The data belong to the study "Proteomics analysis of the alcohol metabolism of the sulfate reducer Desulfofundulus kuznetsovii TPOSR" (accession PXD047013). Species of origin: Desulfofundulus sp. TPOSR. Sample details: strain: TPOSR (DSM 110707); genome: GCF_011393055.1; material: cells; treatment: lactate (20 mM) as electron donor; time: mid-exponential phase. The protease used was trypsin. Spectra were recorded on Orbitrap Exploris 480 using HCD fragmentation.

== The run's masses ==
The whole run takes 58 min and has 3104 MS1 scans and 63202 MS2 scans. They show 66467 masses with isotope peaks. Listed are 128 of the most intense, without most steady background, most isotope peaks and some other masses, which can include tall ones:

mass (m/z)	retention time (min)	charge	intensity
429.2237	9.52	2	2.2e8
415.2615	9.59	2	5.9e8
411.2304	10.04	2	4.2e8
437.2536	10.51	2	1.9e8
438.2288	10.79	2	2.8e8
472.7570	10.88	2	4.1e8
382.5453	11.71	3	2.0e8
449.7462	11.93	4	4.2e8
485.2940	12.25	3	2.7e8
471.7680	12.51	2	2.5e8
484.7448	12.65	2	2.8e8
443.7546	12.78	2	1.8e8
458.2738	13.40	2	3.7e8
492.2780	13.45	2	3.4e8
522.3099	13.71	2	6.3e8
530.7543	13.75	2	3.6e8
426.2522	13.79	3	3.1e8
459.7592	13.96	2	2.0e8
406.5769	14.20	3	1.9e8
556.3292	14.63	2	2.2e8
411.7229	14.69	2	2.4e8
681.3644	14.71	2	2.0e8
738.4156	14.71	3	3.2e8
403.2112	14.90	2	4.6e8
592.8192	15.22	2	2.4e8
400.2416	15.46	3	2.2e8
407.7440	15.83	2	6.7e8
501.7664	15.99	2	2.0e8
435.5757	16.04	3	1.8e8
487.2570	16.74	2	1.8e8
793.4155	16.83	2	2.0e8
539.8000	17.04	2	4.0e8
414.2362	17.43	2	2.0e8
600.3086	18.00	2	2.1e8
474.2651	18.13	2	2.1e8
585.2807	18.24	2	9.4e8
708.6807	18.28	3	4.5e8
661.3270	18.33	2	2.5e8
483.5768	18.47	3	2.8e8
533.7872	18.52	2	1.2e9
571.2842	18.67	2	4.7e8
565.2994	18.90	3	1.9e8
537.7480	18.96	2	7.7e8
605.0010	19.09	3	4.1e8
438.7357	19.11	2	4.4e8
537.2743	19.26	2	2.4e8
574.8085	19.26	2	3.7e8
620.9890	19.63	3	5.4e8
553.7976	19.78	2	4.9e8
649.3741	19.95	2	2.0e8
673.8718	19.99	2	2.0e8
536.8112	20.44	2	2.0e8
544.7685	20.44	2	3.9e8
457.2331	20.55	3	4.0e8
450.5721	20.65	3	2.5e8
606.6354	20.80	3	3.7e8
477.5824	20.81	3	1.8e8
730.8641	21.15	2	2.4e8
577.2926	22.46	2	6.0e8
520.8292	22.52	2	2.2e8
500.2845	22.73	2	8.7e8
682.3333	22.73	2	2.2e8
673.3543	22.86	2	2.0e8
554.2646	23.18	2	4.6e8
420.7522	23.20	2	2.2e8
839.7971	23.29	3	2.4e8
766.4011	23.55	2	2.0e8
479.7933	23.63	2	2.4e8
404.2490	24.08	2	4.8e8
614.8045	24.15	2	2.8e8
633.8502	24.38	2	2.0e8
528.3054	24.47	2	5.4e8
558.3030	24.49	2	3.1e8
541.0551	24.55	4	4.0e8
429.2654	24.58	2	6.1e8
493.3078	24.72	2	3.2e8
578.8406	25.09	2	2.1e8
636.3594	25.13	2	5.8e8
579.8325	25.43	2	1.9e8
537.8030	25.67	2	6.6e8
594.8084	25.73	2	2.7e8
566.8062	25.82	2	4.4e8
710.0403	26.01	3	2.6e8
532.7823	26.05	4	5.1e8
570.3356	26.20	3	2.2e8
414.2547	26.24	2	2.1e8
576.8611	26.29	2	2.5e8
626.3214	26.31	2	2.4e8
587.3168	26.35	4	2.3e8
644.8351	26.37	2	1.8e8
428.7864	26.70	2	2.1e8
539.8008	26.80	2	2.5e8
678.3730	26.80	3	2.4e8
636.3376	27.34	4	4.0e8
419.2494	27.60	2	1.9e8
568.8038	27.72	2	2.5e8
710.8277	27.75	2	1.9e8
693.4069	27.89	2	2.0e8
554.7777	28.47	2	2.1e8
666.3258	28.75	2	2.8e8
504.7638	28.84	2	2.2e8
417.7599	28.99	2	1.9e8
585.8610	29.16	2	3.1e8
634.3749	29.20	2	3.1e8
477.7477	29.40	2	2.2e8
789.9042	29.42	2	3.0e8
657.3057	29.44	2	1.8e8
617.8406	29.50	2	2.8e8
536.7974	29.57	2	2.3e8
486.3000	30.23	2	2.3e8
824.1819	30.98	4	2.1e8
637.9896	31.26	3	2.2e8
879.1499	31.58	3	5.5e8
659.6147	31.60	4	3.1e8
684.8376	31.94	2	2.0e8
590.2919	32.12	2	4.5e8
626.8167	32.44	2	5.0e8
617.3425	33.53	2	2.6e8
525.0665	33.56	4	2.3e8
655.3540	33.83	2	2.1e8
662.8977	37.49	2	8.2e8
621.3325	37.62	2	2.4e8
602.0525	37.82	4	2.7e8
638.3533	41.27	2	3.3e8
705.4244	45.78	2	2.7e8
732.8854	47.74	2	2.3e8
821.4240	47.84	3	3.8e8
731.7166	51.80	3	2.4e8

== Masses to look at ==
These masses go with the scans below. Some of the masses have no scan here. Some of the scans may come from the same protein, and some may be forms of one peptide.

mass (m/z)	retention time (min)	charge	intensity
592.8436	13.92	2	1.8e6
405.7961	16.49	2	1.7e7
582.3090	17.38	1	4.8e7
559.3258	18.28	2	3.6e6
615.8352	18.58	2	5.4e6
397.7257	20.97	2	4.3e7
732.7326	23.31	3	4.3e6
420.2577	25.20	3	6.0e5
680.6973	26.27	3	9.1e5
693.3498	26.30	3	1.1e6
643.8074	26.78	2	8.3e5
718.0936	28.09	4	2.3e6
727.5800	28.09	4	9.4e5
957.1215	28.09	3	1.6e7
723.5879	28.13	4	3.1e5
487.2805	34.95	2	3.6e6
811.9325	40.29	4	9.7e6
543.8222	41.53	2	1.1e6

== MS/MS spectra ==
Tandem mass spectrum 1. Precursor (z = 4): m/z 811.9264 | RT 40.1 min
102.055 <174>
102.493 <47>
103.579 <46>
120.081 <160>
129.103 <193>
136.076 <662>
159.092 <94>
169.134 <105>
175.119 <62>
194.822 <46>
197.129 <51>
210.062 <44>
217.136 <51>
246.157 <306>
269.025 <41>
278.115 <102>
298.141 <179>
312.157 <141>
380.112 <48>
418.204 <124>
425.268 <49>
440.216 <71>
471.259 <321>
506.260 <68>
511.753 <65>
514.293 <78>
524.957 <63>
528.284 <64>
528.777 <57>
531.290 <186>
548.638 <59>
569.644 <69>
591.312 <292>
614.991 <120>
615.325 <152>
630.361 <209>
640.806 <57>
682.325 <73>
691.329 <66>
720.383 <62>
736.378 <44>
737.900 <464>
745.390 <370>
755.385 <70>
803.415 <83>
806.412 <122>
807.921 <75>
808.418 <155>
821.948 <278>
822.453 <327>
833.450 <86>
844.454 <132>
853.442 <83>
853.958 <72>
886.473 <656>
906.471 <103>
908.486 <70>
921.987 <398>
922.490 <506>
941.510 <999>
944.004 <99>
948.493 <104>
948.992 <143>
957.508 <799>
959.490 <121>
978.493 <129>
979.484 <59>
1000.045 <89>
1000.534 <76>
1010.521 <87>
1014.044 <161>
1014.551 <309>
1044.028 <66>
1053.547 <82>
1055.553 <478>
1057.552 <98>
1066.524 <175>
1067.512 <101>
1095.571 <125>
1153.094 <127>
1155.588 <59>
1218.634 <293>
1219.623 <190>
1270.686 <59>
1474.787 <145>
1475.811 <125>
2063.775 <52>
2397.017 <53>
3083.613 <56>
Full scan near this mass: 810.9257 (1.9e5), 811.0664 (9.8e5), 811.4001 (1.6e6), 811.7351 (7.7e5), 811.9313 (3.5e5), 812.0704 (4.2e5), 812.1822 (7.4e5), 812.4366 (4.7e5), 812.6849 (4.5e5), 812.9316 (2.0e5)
Best candidate: FTKETIED[Methyl]LRGGLPAEAALYNPVDVLGDAR [60%] or FTKETIE[Methyl]DLRGGLPAEAALYNPVDVLGDAR [25%]
Positional isomers that this scan does not fully resolve.
Labelled peaks (top candidate): immonium E = 102.055; immonium F = 120.081; immonium Y = 136.076; internal PV-CO = 169.134; y1 = 175.119; internal PV = 197.129; y2 = 246.157; internal YN = 278.115; internal PAE = 298.141; internal PVD = 312.157; y4 = 418.204; internal PAEAA = 440.216; y9++ = 471.259; b4 = 506.260; y10++ = 528.284; y5 = 531.290; b16+++ = 591.312; b17+++ = 614.991; b10-H2O++ = 615.325; y6 = 630.361; b6 = 720.383; b13++ = 737.900; y7 = 745.390; b15++ = 821.948; b15++ isotope = 822.453; y8 = 844.454; b16++ = 886.473; b17++ = 921.987; b17++ isotope = 922.490; y9 = 941.510; b18-H2O++ = 948.493; b18-NH3++ = 948.992; b18++ = 957.508; b8 = 978.493; b28+++ = 1000.534; b19++ = 1014.044; b19++ isotope = 1014.551; y10 = 1055.553; b20++ = 1095.571; y11 = 1218.634; b13 = 1474.787

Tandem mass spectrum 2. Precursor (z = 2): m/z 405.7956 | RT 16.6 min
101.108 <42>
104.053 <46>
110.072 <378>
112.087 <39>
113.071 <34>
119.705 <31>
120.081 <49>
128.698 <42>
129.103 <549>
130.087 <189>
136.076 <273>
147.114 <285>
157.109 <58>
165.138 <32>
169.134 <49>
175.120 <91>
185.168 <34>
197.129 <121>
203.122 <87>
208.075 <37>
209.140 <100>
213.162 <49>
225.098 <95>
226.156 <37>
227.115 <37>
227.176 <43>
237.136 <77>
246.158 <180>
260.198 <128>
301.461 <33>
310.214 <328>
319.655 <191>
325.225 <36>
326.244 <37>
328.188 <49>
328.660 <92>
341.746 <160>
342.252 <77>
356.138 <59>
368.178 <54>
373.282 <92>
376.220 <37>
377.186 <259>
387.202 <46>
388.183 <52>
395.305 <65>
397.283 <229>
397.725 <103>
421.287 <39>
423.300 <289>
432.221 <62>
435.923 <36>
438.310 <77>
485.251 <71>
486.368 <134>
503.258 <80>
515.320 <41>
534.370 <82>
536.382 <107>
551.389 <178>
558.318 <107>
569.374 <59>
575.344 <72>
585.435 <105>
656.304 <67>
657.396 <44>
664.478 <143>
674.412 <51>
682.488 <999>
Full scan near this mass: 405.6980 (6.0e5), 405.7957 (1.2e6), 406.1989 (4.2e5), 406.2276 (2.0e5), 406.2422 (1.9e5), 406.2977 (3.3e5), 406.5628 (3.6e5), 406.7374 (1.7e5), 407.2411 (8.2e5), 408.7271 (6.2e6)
Best candidate: KPVIILK [99%]
Labelled peaks: a1 = 101.108; y1-H2O = 129.103; y1-NH3 = 130.087; y1 = 147.114; b2 = 226.156; y2 = 260.198; internal PVI = 310.214; b3 = 325.225; internal VII = 326.244; y6++ = 341.746; y3 = 373.282; parent-NH3++ = 397.283; b4-NH3 = 421.287; internal PVII = 423.300; b4 = 438.310; y4 = 486.368; b5-NH3 = 534.370; internal PVIIL = 536.382; b5 = 551.389; y5 = 585.435; b6 = 664.478; y6 = 682.488

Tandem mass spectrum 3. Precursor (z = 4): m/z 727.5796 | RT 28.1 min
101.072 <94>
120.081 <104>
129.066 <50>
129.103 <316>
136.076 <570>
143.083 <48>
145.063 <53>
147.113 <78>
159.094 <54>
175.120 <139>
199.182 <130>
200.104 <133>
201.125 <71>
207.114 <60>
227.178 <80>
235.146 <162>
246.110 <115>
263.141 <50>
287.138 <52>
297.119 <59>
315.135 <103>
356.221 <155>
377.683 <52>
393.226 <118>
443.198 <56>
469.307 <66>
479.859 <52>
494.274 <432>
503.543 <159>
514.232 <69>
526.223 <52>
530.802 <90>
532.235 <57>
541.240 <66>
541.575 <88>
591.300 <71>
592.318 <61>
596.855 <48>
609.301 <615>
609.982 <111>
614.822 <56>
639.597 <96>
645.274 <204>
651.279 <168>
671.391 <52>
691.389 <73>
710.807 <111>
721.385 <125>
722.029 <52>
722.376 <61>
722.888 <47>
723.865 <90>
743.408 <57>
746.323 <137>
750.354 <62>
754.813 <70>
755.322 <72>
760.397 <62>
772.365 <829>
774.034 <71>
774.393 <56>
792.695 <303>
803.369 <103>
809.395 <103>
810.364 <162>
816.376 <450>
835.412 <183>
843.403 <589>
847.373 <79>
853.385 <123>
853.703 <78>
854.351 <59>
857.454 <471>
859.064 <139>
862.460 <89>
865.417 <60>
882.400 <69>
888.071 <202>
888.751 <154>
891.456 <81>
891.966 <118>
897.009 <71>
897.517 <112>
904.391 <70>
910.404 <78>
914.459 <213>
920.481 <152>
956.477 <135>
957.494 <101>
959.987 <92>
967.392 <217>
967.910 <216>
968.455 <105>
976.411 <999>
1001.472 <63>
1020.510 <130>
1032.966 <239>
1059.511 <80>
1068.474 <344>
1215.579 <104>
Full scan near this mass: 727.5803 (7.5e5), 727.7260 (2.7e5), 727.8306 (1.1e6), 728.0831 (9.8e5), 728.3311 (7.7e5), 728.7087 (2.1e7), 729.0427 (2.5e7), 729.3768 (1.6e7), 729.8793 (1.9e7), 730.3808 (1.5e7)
Best candidate: unknown

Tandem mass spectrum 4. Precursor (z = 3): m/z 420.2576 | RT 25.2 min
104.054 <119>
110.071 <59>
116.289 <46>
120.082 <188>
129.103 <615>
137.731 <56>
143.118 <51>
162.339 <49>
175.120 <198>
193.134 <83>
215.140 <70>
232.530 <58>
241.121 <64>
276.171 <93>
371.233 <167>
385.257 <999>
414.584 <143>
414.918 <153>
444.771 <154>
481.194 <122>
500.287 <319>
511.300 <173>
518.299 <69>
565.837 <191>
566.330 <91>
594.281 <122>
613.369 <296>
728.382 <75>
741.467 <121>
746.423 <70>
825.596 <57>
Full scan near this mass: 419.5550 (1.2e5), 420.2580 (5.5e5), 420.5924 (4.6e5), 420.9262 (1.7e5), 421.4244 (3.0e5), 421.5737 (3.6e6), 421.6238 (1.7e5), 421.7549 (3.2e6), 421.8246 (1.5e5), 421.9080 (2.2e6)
Best candidate: KELFKIDPLR [99%]
Labelled peaks: immonium F = 120.082; y1 = 175.120; y3++ = 193.134; b2-NH3 = 241.121; internal FK = 276.171; b3 = 371.233; y3 = 385.257; parent-NH3+++ = 414.584; parent-NH3+++ isotope = 414.918; y7++ = 444.771; y4 = 500.287; b4 = 518.299; y9++ = 565.837; y5 = 613.369; y6 = 741.467

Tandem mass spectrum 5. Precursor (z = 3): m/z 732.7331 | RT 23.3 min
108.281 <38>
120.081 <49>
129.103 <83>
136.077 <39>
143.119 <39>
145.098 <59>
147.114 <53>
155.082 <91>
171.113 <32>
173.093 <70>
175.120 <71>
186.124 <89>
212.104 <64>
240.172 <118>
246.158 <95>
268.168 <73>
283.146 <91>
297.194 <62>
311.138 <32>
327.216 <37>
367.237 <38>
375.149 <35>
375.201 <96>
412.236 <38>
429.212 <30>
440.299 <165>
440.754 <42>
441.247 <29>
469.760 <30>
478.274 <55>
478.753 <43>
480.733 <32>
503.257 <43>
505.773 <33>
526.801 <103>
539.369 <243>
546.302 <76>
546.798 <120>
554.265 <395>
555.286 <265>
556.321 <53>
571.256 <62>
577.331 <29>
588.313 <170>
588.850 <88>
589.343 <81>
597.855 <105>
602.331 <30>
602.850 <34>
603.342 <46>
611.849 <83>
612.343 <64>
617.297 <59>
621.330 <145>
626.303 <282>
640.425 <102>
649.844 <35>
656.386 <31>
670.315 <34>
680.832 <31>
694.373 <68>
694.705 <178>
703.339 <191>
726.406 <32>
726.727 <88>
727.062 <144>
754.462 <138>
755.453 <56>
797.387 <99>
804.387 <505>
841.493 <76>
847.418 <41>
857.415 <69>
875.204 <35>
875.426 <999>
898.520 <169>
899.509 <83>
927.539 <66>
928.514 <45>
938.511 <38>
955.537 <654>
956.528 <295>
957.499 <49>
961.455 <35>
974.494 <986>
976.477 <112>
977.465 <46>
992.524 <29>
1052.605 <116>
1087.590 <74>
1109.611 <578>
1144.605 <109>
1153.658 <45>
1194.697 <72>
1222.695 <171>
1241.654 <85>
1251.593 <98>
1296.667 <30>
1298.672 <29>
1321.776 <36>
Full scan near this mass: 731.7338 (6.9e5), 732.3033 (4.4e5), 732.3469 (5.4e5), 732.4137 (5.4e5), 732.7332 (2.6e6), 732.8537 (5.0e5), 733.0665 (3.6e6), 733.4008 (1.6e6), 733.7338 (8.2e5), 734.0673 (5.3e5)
Best candidate: RVAIVTNSGGPGIVATDNVEAR [99%]
Labelled peaks: b2-NH3++ = 120.081; internal VA-CO = 143.119; internal AT-CO = 145.098; internal GP = 155.082; internal VA = 171.113; internal AT = 173.093; y1 = 175.120; internal GGP = 212.104; y2 = 246.158; internal PGI = 268.168; b3 = 327.216; internal PGIV = 367.237; y3 = 375.201; y8-H2O++ = 429.212; b4 = 440.299; b9-H2O++ = 440.754; b9-NH3++ = 441.247; b10-NH3++ = 469.760; b10++ = 478.274; y9-H2O++ = 478.753; b11++ = 526.801; b5 = 539.369; b12-H2O++ = 546.302; b12-NH3++ = 546.798; y5 = 588.313; b13-H2O++ = 602.850; b13-NH3++ = 603.342; b13++ = 611.849; y12++ = 621.330; b6 = 640.425; y13++ = 649.844; y6 = 703.339; parent-H2O+++ = 726.727; parent-NH3+++ = 727.062; b7 = 754.462; y7 = 804.387; b8 = 841.493; y8-H2O = 857.415; y8 = 875.426; b9 = 898.520; a10 = 927.539; b10-NH3 = 938.511; b10 = 955.537; y9 = 974.494; b11 = 1052.605; y10 = 1087.590; b12 = 1109.611; y11 = 1144.605; a13 = 1194.697; b13 = 1222.695; y12 = 1241.654; y13 = 1298.672; b14 = 1321.776

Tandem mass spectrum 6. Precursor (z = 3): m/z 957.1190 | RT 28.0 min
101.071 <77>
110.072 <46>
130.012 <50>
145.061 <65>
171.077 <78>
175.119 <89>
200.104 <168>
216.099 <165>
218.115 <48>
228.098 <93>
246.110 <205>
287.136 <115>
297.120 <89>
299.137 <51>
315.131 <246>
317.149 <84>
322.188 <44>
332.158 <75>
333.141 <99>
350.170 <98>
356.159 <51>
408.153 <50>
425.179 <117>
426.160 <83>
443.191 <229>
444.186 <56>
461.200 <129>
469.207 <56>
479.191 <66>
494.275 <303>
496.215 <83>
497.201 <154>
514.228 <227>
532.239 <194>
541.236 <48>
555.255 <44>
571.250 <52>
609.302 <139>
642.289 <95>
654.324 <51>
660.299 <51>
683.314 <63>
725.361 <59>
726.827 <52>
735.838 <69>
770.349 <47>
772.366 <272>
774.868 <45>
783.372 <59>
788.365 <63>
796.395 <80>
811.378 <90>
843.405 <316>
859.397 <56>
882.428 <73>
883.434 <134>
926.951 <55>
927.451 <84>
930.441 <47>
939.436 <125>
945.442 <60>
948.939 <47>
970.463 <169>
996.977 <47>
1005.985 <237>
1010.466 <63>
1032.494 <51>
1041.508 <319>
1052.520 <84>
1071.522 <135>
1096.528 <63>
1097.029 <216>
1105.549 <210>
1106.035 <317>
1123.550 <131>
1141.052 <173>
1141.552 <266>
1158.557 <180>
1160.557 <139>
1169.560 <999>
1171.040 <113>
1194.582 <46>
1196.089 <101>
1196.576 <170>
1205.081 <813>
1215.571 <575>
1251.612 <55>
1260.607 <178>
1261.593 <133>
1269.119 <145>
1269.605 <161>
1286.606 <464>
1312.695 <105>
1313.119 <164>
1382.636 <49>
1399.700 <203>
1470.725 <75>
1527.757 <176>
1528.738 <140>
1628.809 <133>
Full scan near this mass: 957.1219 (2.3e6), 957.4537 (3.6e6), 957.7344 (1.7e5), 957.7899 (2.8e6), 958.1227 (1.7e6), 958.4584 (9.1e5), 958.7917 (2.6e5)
Best candidate: SGTSQAGAQAASSHTGALAGSDLAYDTAFR [99%]
Labelled peaks: immonium Q = 101.071; immonium H = 110.072; b2 = 145.061; y1 = 175.119; internal QA = 200.104; internal SQ = 216.099; a3 = 218.115; b3-H2O = 228.098; b3 = 246.110; internal SQA = 287.136; internal TSQ-H2O = 299.137; b4-H2O = 315.131; internal TSQ = 317.149; y2 = 322.188; b4 = 333.141; b5-H2O = 443.191; b5 = 461.200; y4 = 494.275; b6-H2O = 514.228; b6 = 532.239; b7-H2O = 571.250; y5 = 609.302; b8-H2O = 642.289; b8 = 660.299; b17-H2O++ = 726.827; b17++ = 735.838; b9-H2O = 770.349; y6 = 772.366; b18-H2O++ = 783.372; b9 = 788.365; y7 = 843.405; b10 = 859.397; y17++ = 883.434; y18++ = 926.951; y18++ isotope = 927.451; b11 = 930.441; b22-NH3++ = 948.939; y19++ = 970.463; y20-H2O++ = 996.977; y20++ = 1005.985; y21-H2O++ = 1032.494; y21++ = 1041.508; y9 = 1071.522; y22-H2O++ = 1096.528; y22-NH3++ = 1097.029; y22++ = 1105.549; y23++ = 1141.052; y23++ isotope = 1141.552; y10 = 1158.557; y24-H2O++ = 1160.557; y24++ = 1169.560; y25-H2O++ = 1196.089; y25-NH3++ = 1196.576; y25++ = 1205.081; y11 = 1215.571; y26-NH3++ = 1260.607; y26++ = 1269.119; y12 = 1286.606; y29-H2O++ = 1382.636; y13 = 1399.700; y14 = 1470.725; y15 = 1527.757; y16 = 1628.809

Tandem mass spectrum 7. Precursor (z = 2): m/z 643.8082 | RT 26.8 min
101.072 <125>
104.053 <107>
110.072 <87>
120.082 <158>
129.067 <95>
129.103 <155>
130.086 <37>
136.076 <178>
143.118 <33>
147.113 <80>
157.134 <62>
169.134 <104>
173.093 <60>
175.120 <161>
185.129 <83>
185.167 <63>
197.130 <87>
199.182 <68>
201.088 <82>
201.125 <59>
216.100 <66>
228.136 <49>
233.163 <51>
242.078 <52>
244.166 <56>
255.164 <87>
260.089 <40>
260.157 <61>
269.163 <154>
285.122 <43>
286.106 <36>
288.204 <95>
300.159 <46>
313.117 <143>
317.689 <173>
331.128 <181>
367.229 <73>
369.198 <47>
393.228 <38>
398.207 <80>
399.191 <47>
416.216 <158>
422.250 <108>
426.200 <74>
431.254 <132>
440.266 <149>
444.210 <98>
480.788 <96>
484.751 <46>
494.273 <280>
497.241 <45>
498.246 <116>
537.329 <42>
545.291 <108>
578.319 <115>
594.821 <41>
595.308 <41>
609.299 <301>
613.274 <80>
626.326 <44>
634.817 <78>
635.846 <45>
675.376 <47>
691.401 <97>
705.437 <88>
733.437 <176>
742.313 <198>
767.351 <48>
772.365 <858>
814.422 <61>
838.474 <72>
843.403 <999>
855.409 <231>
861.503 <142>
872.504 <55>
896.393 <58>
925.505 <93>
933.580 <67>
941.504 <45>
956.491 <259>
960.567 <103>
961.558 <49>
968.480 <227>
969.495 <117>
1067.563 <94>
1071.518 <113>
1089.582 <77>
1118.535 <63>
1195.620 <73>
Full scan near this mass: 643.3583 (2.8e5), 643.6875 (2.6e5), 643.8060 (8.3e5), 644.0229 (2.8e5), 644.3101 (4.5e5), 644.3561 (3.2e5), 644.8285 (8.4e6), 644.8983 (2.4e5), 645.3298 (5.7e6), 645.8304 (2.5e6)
Compared with scan 6, this peptide measures about 1582.73 Da lighter. The peaks in common include scan 6's y1, y4, y5, y6, y7 and y9.
Best candidate: AGSDLAYDTAFR [99%]
Labelled peaks: a2 = 101.072; immonium F = 120.082; b2 = 129.067; immonium Y = 136.076; internal LA-CO = 157.134; internal TA = 173.093; y1 = 175.120; internal LA = 185.129; b3 = 216.100; internal GSD-H2O = 242.078; internal GSD = 260.089; internal DLA = 300.159; b4-H2O = 313.117; b4 = 331.128; y3 = 393.228; a5 = 416.216; b5-H2O = 426.200; b5 = 444.210; y4 = 494.273; b6-H2O = 497.241; y5 = 609.299; y6 = 772.365; y7 = 843.403; y8 = 956.491; y9 = 1071.518

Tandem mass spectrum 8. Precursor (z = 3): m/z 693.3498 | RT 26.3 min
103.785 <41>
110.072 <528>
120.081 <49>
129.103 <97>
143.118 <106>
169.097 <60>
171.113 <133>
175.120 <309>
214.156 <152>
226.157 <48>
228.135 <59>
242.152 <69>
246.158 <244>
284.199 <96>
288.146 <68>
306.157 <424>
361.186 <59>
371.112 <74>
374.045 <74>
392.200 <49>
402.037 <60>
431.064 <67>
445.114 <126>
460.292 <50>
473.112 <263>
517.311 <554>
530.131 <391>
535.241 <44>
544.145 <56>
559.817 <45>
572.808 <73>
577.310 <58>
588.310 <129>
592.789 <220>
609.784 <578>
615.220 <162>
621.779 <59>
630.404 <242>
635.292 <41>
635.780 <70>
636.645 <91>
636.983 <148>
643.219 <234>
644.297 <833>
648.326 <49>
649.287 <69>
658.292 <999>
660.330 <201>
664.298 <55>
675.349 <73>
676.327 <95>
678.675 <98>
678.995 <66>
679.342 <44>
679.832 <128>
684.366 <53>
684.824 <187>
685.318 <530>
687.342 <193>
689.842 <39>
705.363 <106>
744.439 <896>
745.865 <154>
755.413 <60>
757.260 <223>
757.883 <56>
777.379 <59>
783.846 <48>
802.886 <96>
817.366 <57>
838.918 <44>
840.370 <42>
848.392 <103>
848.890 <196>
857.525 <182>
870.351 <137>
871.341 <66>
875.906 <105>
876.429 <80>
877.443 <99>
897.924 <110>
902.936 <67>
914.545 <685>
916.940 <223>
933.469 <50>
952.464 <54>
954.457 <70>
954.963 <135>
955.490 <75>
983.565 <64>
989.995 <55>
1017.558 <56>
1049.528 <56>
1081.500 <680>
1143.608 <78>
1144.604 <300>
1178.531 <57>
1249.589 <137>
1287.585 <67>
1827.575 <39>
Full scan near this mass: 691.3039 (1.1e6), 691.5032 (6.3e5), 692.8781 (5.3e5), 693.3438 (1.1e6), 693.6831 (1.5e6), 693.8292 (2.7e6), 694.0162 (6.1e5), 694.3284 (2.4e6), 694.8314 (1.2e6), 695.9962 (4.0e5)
Best candidate: no peptide assigned

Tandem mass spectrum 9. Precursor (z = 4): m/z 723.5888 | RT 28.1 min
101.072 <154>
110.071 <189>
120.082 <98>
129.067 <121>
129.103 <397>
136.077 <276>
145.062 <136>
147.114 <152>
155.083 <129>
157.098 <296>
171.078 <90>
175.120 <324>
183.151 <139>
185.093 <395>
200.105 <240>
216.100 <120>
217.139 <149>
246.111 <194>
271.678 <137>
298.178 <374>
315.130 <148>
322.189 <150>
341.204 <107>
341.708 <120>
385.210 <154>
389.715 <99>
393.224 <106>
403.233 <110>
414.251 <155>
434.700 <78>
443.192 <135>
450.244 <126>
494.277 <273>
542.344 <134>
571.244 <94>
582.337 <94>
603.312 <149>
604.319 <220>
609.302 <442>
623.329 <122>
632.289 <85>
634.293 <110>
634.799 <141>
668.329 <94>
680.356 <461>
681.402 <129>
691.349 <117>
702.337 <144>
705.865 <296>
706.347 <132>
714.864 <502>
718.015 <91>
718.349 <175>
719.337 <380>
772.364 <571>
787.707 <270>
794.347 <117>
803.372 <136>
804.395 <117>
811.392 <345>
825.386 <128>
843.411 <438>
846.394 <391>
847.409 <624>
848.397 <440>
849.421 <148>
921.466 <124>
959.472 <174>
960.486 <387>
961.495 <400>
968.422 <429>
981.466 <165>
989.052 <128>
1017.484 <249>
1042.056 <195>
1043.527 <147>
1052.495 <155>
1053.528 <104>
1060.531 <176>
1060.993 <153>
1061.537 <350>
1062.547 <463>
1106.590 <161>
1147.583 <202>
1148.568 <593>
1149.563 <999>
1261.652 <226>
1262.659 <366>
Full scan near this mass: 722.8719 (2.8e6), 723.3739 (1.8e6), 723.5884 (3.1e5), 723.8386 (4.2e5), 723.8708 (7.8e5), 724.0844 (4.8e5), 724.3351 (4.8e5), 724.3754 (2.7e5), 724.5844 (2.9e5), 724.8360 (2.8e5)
Best candidate: SGTSQAGAQAASSHTGALAGSDLAYDTAFR + a sodium ion in place of a proton (+21.982 Da) (site open) [40%]
Labelled peaks: immonium Q = 101.072; immonium H = 110.071; immonium F = 120.082; immonium Y = 136.077; b2 = 145.062; y1 = 175.120; internal AGA = 200.105; internal AGS = 216.100; b3 = 246.111; b4-H2O = 315.130; y2 = 322.189; y3 = 393.224; b5-H2O = 443.192; y4 = 494.277; b7-H2O = 571.244; y5 = 609.302; y13-H2O++ = 702.337; parent-NH3++++ = 719.337; y6 = 772.364; y7-H2O = 825.386; y7 = 843.411; b20-H2O++ = 847.409; b22++ = 968.422; y19++ = 981.466; b12 = 1017.484; y21++ = 1052.495

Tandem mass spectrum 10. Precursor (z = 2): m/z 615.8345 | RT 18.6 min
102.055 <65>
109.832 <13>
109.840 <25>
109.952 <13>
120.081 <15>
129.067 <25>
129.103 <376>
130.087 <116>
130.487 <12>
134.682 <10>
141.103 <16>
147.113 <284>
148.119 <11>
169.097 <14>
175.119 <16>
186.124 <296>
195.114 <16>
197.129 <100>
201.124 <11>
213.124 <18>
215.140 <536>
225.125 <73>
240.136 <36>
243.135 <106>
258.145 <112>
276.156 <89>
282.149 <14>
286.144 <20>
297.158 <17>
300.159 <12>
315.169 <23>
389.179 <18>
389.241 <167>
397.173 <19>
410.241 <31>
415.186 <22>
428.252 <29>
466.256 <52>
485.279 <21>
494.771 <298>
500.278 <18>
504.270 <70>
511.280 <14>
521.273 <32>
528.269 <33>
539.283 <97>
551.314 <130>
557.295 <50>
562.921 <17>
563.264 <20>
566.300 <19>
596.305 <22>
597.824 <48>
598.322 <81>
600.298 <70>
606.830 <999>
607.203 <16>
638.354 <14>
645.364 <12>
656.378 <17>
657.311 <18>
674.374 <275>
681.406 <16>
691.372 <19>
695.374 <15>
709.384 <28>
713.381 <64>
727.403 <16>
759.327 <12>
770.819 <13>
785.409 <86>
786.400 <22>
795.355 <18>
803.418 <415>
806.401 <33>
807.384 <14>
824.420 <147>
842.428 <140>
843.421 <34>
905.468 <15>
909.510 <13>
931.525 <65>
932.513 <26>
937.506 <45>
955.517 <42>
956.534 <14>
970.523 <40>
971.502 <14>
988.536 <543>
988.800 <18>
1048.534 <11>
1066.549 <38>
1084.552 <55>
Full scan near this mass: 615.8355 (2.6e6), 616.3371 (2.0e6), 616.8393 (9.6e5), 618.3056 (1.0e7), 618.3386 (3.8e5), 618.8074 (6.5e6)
Best candidate: EIGKEGLDLEK [99%]
Labelled peaks: a1 = 102.055; y1-H2O = 129.103; y1-NH3 = 130.087; y1 = 147.113; y1 isotope = 148.119; internal GK = 186.124; a2 = 215.140; b2-H2O = 225.125; b2 = 243.135; y2-H2O = 258.145; y2 = 276.156; b3-H2O = 282.149; internal GKE-H2O = 297.158; b3 = 300.159; internal GKE = 315.169; y3 = 389.241; b4-H2O = 410.241; internal EGLD = 415.186; b4 = 428.252; y8++ = 466.256; y9++ = 494.771; y4 = 504.270; b5-H2O = 539.283; y10++ = 551.314; b5 = 557.295; b6-H2O = 596.305; parent-H2O++ = 606.830; y6 = 674.374; b7-H2O = 709.384; b7 = 727.403; y7-H2O = 785.409; y7 = 803.418; b8-H2O = 824.420; b8 = 842.428; b9-H2O = 937.506; b9 = 955.517; y9-H2O = 970.523; y9-NH3 = 971.502; y9 = 988.536; b10-H2O = 1066.549; b10 = 1084.552

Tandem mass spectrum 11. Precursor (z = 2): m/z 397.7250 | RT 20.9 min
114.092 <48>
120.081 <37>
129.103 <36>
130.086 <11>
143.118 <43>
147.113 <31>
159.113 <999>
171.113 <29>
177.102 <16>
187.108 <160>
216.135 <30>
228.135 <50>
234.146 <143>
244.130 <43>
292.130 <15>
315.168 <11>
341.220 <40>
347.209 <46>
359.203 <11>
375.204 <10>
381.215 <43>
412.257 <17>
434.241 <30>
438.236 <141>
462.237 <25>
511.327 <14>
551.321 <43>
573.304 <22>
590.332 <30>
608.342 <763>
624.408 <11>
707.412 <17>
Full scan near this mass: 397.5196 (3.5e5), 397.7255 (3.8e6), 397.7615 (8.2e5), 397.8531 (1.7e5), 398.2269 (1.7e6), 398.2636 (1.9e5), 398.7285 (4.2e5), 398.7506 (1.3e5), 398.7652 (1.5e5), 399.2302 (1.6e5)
Best candidate: SVGLGFSK [99%]
Labelled peaks: immonium F = 120.081; y1-H2O = 129.103; y1-NH3 = 130.086; y1 = 147.113; a2 = 159.113; b2 = 187.108; a3 = 216.135; internal GLG = 228.135; y2 = 234.146; b3 = 244.130; internal GFS = 292.130; internal GLGF = 375.204; y3 = 381.215; y4 = 438.236; y5 = 551.321; y6-H2O = 590.332; y6 = 608.342; y7 = 707.412
Probable second peptide in the scan: GLIVAPPK/2 at m/z 397.76, with b2 = 171.113; y3 = 341.220; y4 = 412.257; y5 = 511.327; y6 = 624.408

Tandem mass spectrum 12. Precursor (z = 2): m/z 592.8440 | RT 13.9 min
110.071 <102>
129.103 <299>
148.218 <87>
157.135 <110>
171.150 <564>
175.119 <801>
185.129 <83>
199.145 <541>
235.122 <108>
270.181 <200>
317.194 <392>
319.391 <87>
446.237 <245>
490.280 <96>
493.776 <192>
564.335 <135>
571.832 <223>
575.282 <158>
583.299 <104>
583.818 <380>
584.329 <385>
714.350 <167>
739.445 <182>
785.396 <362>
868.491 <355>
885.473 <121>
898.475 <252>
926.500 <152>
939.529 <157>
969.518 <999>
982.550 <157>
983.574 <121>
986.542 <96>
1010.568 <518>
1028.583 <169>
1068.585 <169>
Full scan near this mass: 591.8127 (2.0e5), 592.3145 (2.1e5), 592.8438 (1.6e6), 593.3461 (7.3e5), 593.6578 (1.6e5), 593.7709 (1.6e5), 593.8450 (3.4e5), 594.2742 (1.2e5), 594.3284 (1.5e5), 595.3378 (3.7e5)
Best candidate: VVALAREEAAR [99%]
Labelled peaks: internal AL-CO = 157.135; a2 = 171.150; y1 = 175.119; internal AL = 185.129; b2 = 199.145; b3 = 270.181; y3 = 317.194; y4 = 446.237; y9++ = 493.776; y5 = 575.282; parent-NH3++ = 584.329; y6-NH3 = 714.350; b7 = 739.445; y7-NH3 = 785.396; b8 = 868.491; y8-NH3 = 898.475; b9 = 939.529; y9-NH3 = 969.518; y9 = 986.542; b10 = 1010.568; y10-NH3 = 1068.585

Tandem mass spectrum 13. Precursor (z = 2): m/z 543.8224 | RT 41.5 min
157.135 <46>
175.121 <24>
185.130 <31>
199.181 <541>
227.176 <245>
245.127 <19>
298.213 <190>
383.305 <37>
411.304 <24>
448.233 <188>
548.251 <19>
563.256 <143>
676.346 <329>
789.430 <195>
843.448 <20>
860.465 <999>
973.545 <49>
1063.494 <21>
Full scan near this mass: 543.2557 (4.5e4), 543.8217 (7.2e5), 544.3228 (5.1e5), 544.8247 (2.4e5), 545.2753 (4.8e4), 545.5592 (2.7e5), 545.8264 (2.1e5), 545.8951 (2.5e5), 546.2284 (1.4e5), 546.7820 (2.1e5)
Best candidate: LIAILDWSR [99%]
Labelled peaks: internal IA-CO = 157.135; y1 = 175.121; internal IA = 185.130; a2 = 199.181; b2 = 227.176; y2-NH3 = 245.127; b3 = 298.213; a4 = 383.305; b4 = 411.304; y3 = 448.233; y4 = 563.256; y5 = 676.346; y6 = 789.430; y7-NH3 = 843.448; y7 = 860.465; y8 = 973.545

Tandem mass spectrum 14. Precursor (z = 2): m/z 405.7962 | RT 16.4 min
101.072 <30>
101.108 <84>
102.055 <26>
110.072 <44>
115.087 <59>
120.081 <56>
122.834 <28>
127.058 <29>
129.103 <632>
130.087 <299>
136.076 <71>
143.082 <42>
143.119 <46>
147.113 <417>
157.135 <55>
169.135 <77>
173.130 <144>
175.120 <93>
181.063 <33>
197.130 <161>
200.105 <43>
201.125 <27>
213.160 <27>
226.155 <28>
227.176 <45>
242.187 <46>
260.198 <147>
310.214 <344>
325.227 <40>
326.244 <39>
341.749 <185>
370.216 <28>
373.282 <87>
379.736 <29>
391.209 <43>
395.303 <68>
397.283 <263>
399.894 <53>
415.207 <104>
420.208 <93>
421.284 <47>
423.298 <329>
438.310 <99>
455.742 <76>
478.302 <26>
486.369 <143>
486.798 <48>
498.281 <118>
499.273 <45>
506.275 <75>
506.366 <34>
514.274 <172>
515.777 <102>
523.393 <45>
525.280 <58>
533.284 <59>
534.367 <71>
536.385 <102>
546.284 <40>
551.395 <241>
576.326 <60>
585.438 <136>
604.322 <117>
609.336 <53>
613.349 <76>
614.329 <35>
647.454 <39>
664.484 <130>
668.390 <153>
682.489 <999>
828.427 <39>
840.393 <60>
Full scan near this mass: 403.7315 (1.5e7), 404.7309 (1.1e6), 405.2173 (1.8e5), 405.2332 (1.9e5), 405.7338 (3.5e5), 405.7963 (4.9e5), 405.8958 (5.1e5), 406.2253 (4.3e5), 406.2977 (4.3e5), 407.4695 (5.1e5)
The same precursor as scan 2 and at about the same time. Recurring here: that scan's b6, y1, y2, y3, y4, y5, y6 and y6++.
Best candidate: KPVIILK [99%]
Labelled peaks: a1 = 101.108; y1-H2O = 129.103; y1-NH3 = 130.087; y1 = 147.113; internal PV-CO = 169.135; internal PV = 197.130; internal VI = 213.160; b2 = 226.155; internal II = 227.176; y2-H2O = 242.187; y2 = 260.198; internal PVI = 310.214; b3 = 325.227; internal VII = 326.244; y6++ = 341.749; y3 = 373.282; parent-NH3++ = 397.283; b4-NH3 = 421.284; internal PVII = 423.298; b4 = 438.310; y4 = 486.369; b5-NH3 = 534.367; internal PVIIL = 536.385; b5 = 551.395; y5 = 585.438; b6-NH3 = 647.454; b6 = 664.484; y6 = 682.489

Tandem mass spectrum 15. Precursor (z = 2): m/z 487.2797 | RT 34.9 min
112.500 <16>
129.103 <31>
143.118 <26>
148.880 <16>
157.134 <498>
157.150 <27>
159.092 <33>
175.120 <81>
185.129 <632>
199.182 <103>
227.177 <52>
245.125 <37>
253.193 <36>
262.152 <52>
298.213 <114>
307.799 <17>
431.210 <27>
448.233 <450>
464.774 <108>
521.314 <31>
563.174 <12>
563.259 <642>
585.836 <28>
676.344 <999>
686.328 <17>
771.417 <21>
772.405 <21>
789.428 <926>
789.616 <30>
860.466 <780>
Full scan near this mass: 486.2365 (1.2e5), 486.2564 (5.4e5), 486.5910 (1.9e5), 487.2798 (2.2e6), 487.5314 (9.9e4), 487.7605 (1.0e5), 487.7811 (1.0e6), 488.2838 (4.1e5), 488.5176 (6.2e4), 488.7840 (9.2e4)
Against scan 13, the neutral mass is about 113.09 Da lighter. Shared peaks include that scan's y1, y3, y4, y5, y6 and y7. Shifted by that mass: that scan's b3 to 185.129 (b2 here), b4 to 298.213 (b3 here).
Best candidate: IAILDWSR [99%]
Labelled peaks: a2 = 157.134; immonium W = 159.092; y1 = 175.120; b2 = 185.129; internal IL-CO = 199.182; internal IL = 227.177; y2-NH3 = 245.125; y2 = 262.152; b3 = 298.213; y3-NH3 = 431.210; y3 = 448.233; y4 = 563.259; y5 = 676.344; y6-H2O = 771.417; y6-NH3 = 772.405; y6 = 789.428; y7 = 860.466

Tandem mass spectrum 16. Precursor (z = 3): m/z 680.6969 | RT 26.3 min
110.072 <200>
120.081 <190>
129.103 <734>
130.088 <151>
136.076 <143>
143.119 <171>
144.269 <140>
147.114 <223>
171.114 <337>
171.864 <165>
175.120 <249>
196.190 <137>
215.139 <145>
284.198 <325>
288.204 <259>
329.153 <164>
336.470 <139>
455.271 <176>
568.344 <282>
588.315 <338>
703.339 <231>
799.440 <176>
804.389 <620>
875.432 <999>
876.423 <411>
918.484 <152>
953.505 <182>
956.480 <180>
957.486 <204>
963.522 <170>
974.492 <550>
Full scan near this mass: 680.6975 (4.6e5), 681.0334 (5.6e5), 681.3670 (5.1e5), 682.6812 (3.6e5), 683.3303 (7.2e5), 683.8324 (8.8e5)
Compared with scan 5, this peptide measures about 156.11 Da lighter. The peaks in common include scan 5's y1, y5, y6, y7, y8 and y9. Moved by the same mass: that scan's b3 to 171.114 (b2 here), b4 to 284.198 (b3 here), b10 to 799.440 (b9 here), b12 to 953.505 (b11 here).
Best candidate: VAIVTNSGGPGIVATDNVEAR [99%]
Labelled peaks: a2 = 143.119; b2 = 171.114; y1 = 175.120; b3 = 284.198; y5 = 588.315; y6 = 703.339; b9 = 799.440; y7 = 804.389; y8 = 875.432; b11 = 953.505; y9-H2O = 956.480; y9-NH3 = 957.486; y9 = 974.492

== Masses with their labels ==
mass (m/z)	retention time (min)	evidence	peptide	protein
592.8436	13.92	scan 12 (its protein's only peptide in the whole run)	VVALAREEAAR	a variant or close relative of dxr (rests on one peptide)
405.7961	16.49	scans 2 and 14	KPVIILK	Acetyltransferase (A0A1M6ELP2)
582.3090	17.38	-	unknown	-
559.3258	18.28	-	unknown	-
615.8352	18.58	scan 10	EIGKEGLDLEK	a variant or close relative of Acetyltransferase (A0A1M6ELP2)
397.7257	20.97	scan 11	SVGLGFSK	Acetyltransferase (A0A1M6ELP2)
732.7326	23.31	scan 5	RVAIVTNSGGPGIVATDNVEAR	Acetyltransferase (A0A1M6ELP2)
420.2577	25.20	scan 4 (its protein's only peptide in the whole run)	KELFKIDPLR	DUF4160 domain-containing protein (A0A6N7IPE3) (rests on one peptide)
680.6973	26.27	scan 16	VAIVTNSGGPGIVATDNVEAR	Acetyltransferase (A0A1M6ELP2)
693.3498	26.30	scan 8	unknown	-
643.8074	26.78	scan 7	AGSDLAYDTAFR	Acetyltransferase (A0A1M6ELP2)
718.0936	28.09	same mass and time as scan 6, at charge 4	SGTSQAGAQAASSHTGALAGSDLAYDTAFR	Acetyltransferase (A0A1M6ELP2)
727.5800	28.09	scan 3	unknown	-
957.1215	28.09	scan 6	SGTSQAGAQAASSHTGALAGSDLAYDTAFR	Acetyltransferase (A0A1M6ELP2)
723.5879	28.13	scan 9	SGTSQAGAQAASSHTGALAGSDLAYDTAFR with a sodium ion in place of a proton (+21.982 Da); the site is not settled (only a guess)	Acetyltransferase (A0A1M6ELP2), if the peptide is right
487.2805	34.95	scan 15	IAILDWSR	Acetyltransferase (A0A1M6ELP2)
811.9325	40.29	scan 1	FTKETIED[Methyl]LRGGLPAEAALYNPVDVLGDAR (site uncertain)	Acetyltransferase (A0A1M6ELP2)
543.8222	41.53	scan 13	LIAILDWSR	Acetyltransferase (A0A1M6ELP2)

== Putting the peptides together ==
- Scans 1, 2, 5, 6, 7, 10, 11, 13, 14, 15 and 16: 10 peptides of Acetyltransferase (SAMN02745219_01243, A0A1M6ELP2, Desulfofundulus thermosubterraneus) or of its close relatives. Scan 9 may belong here too.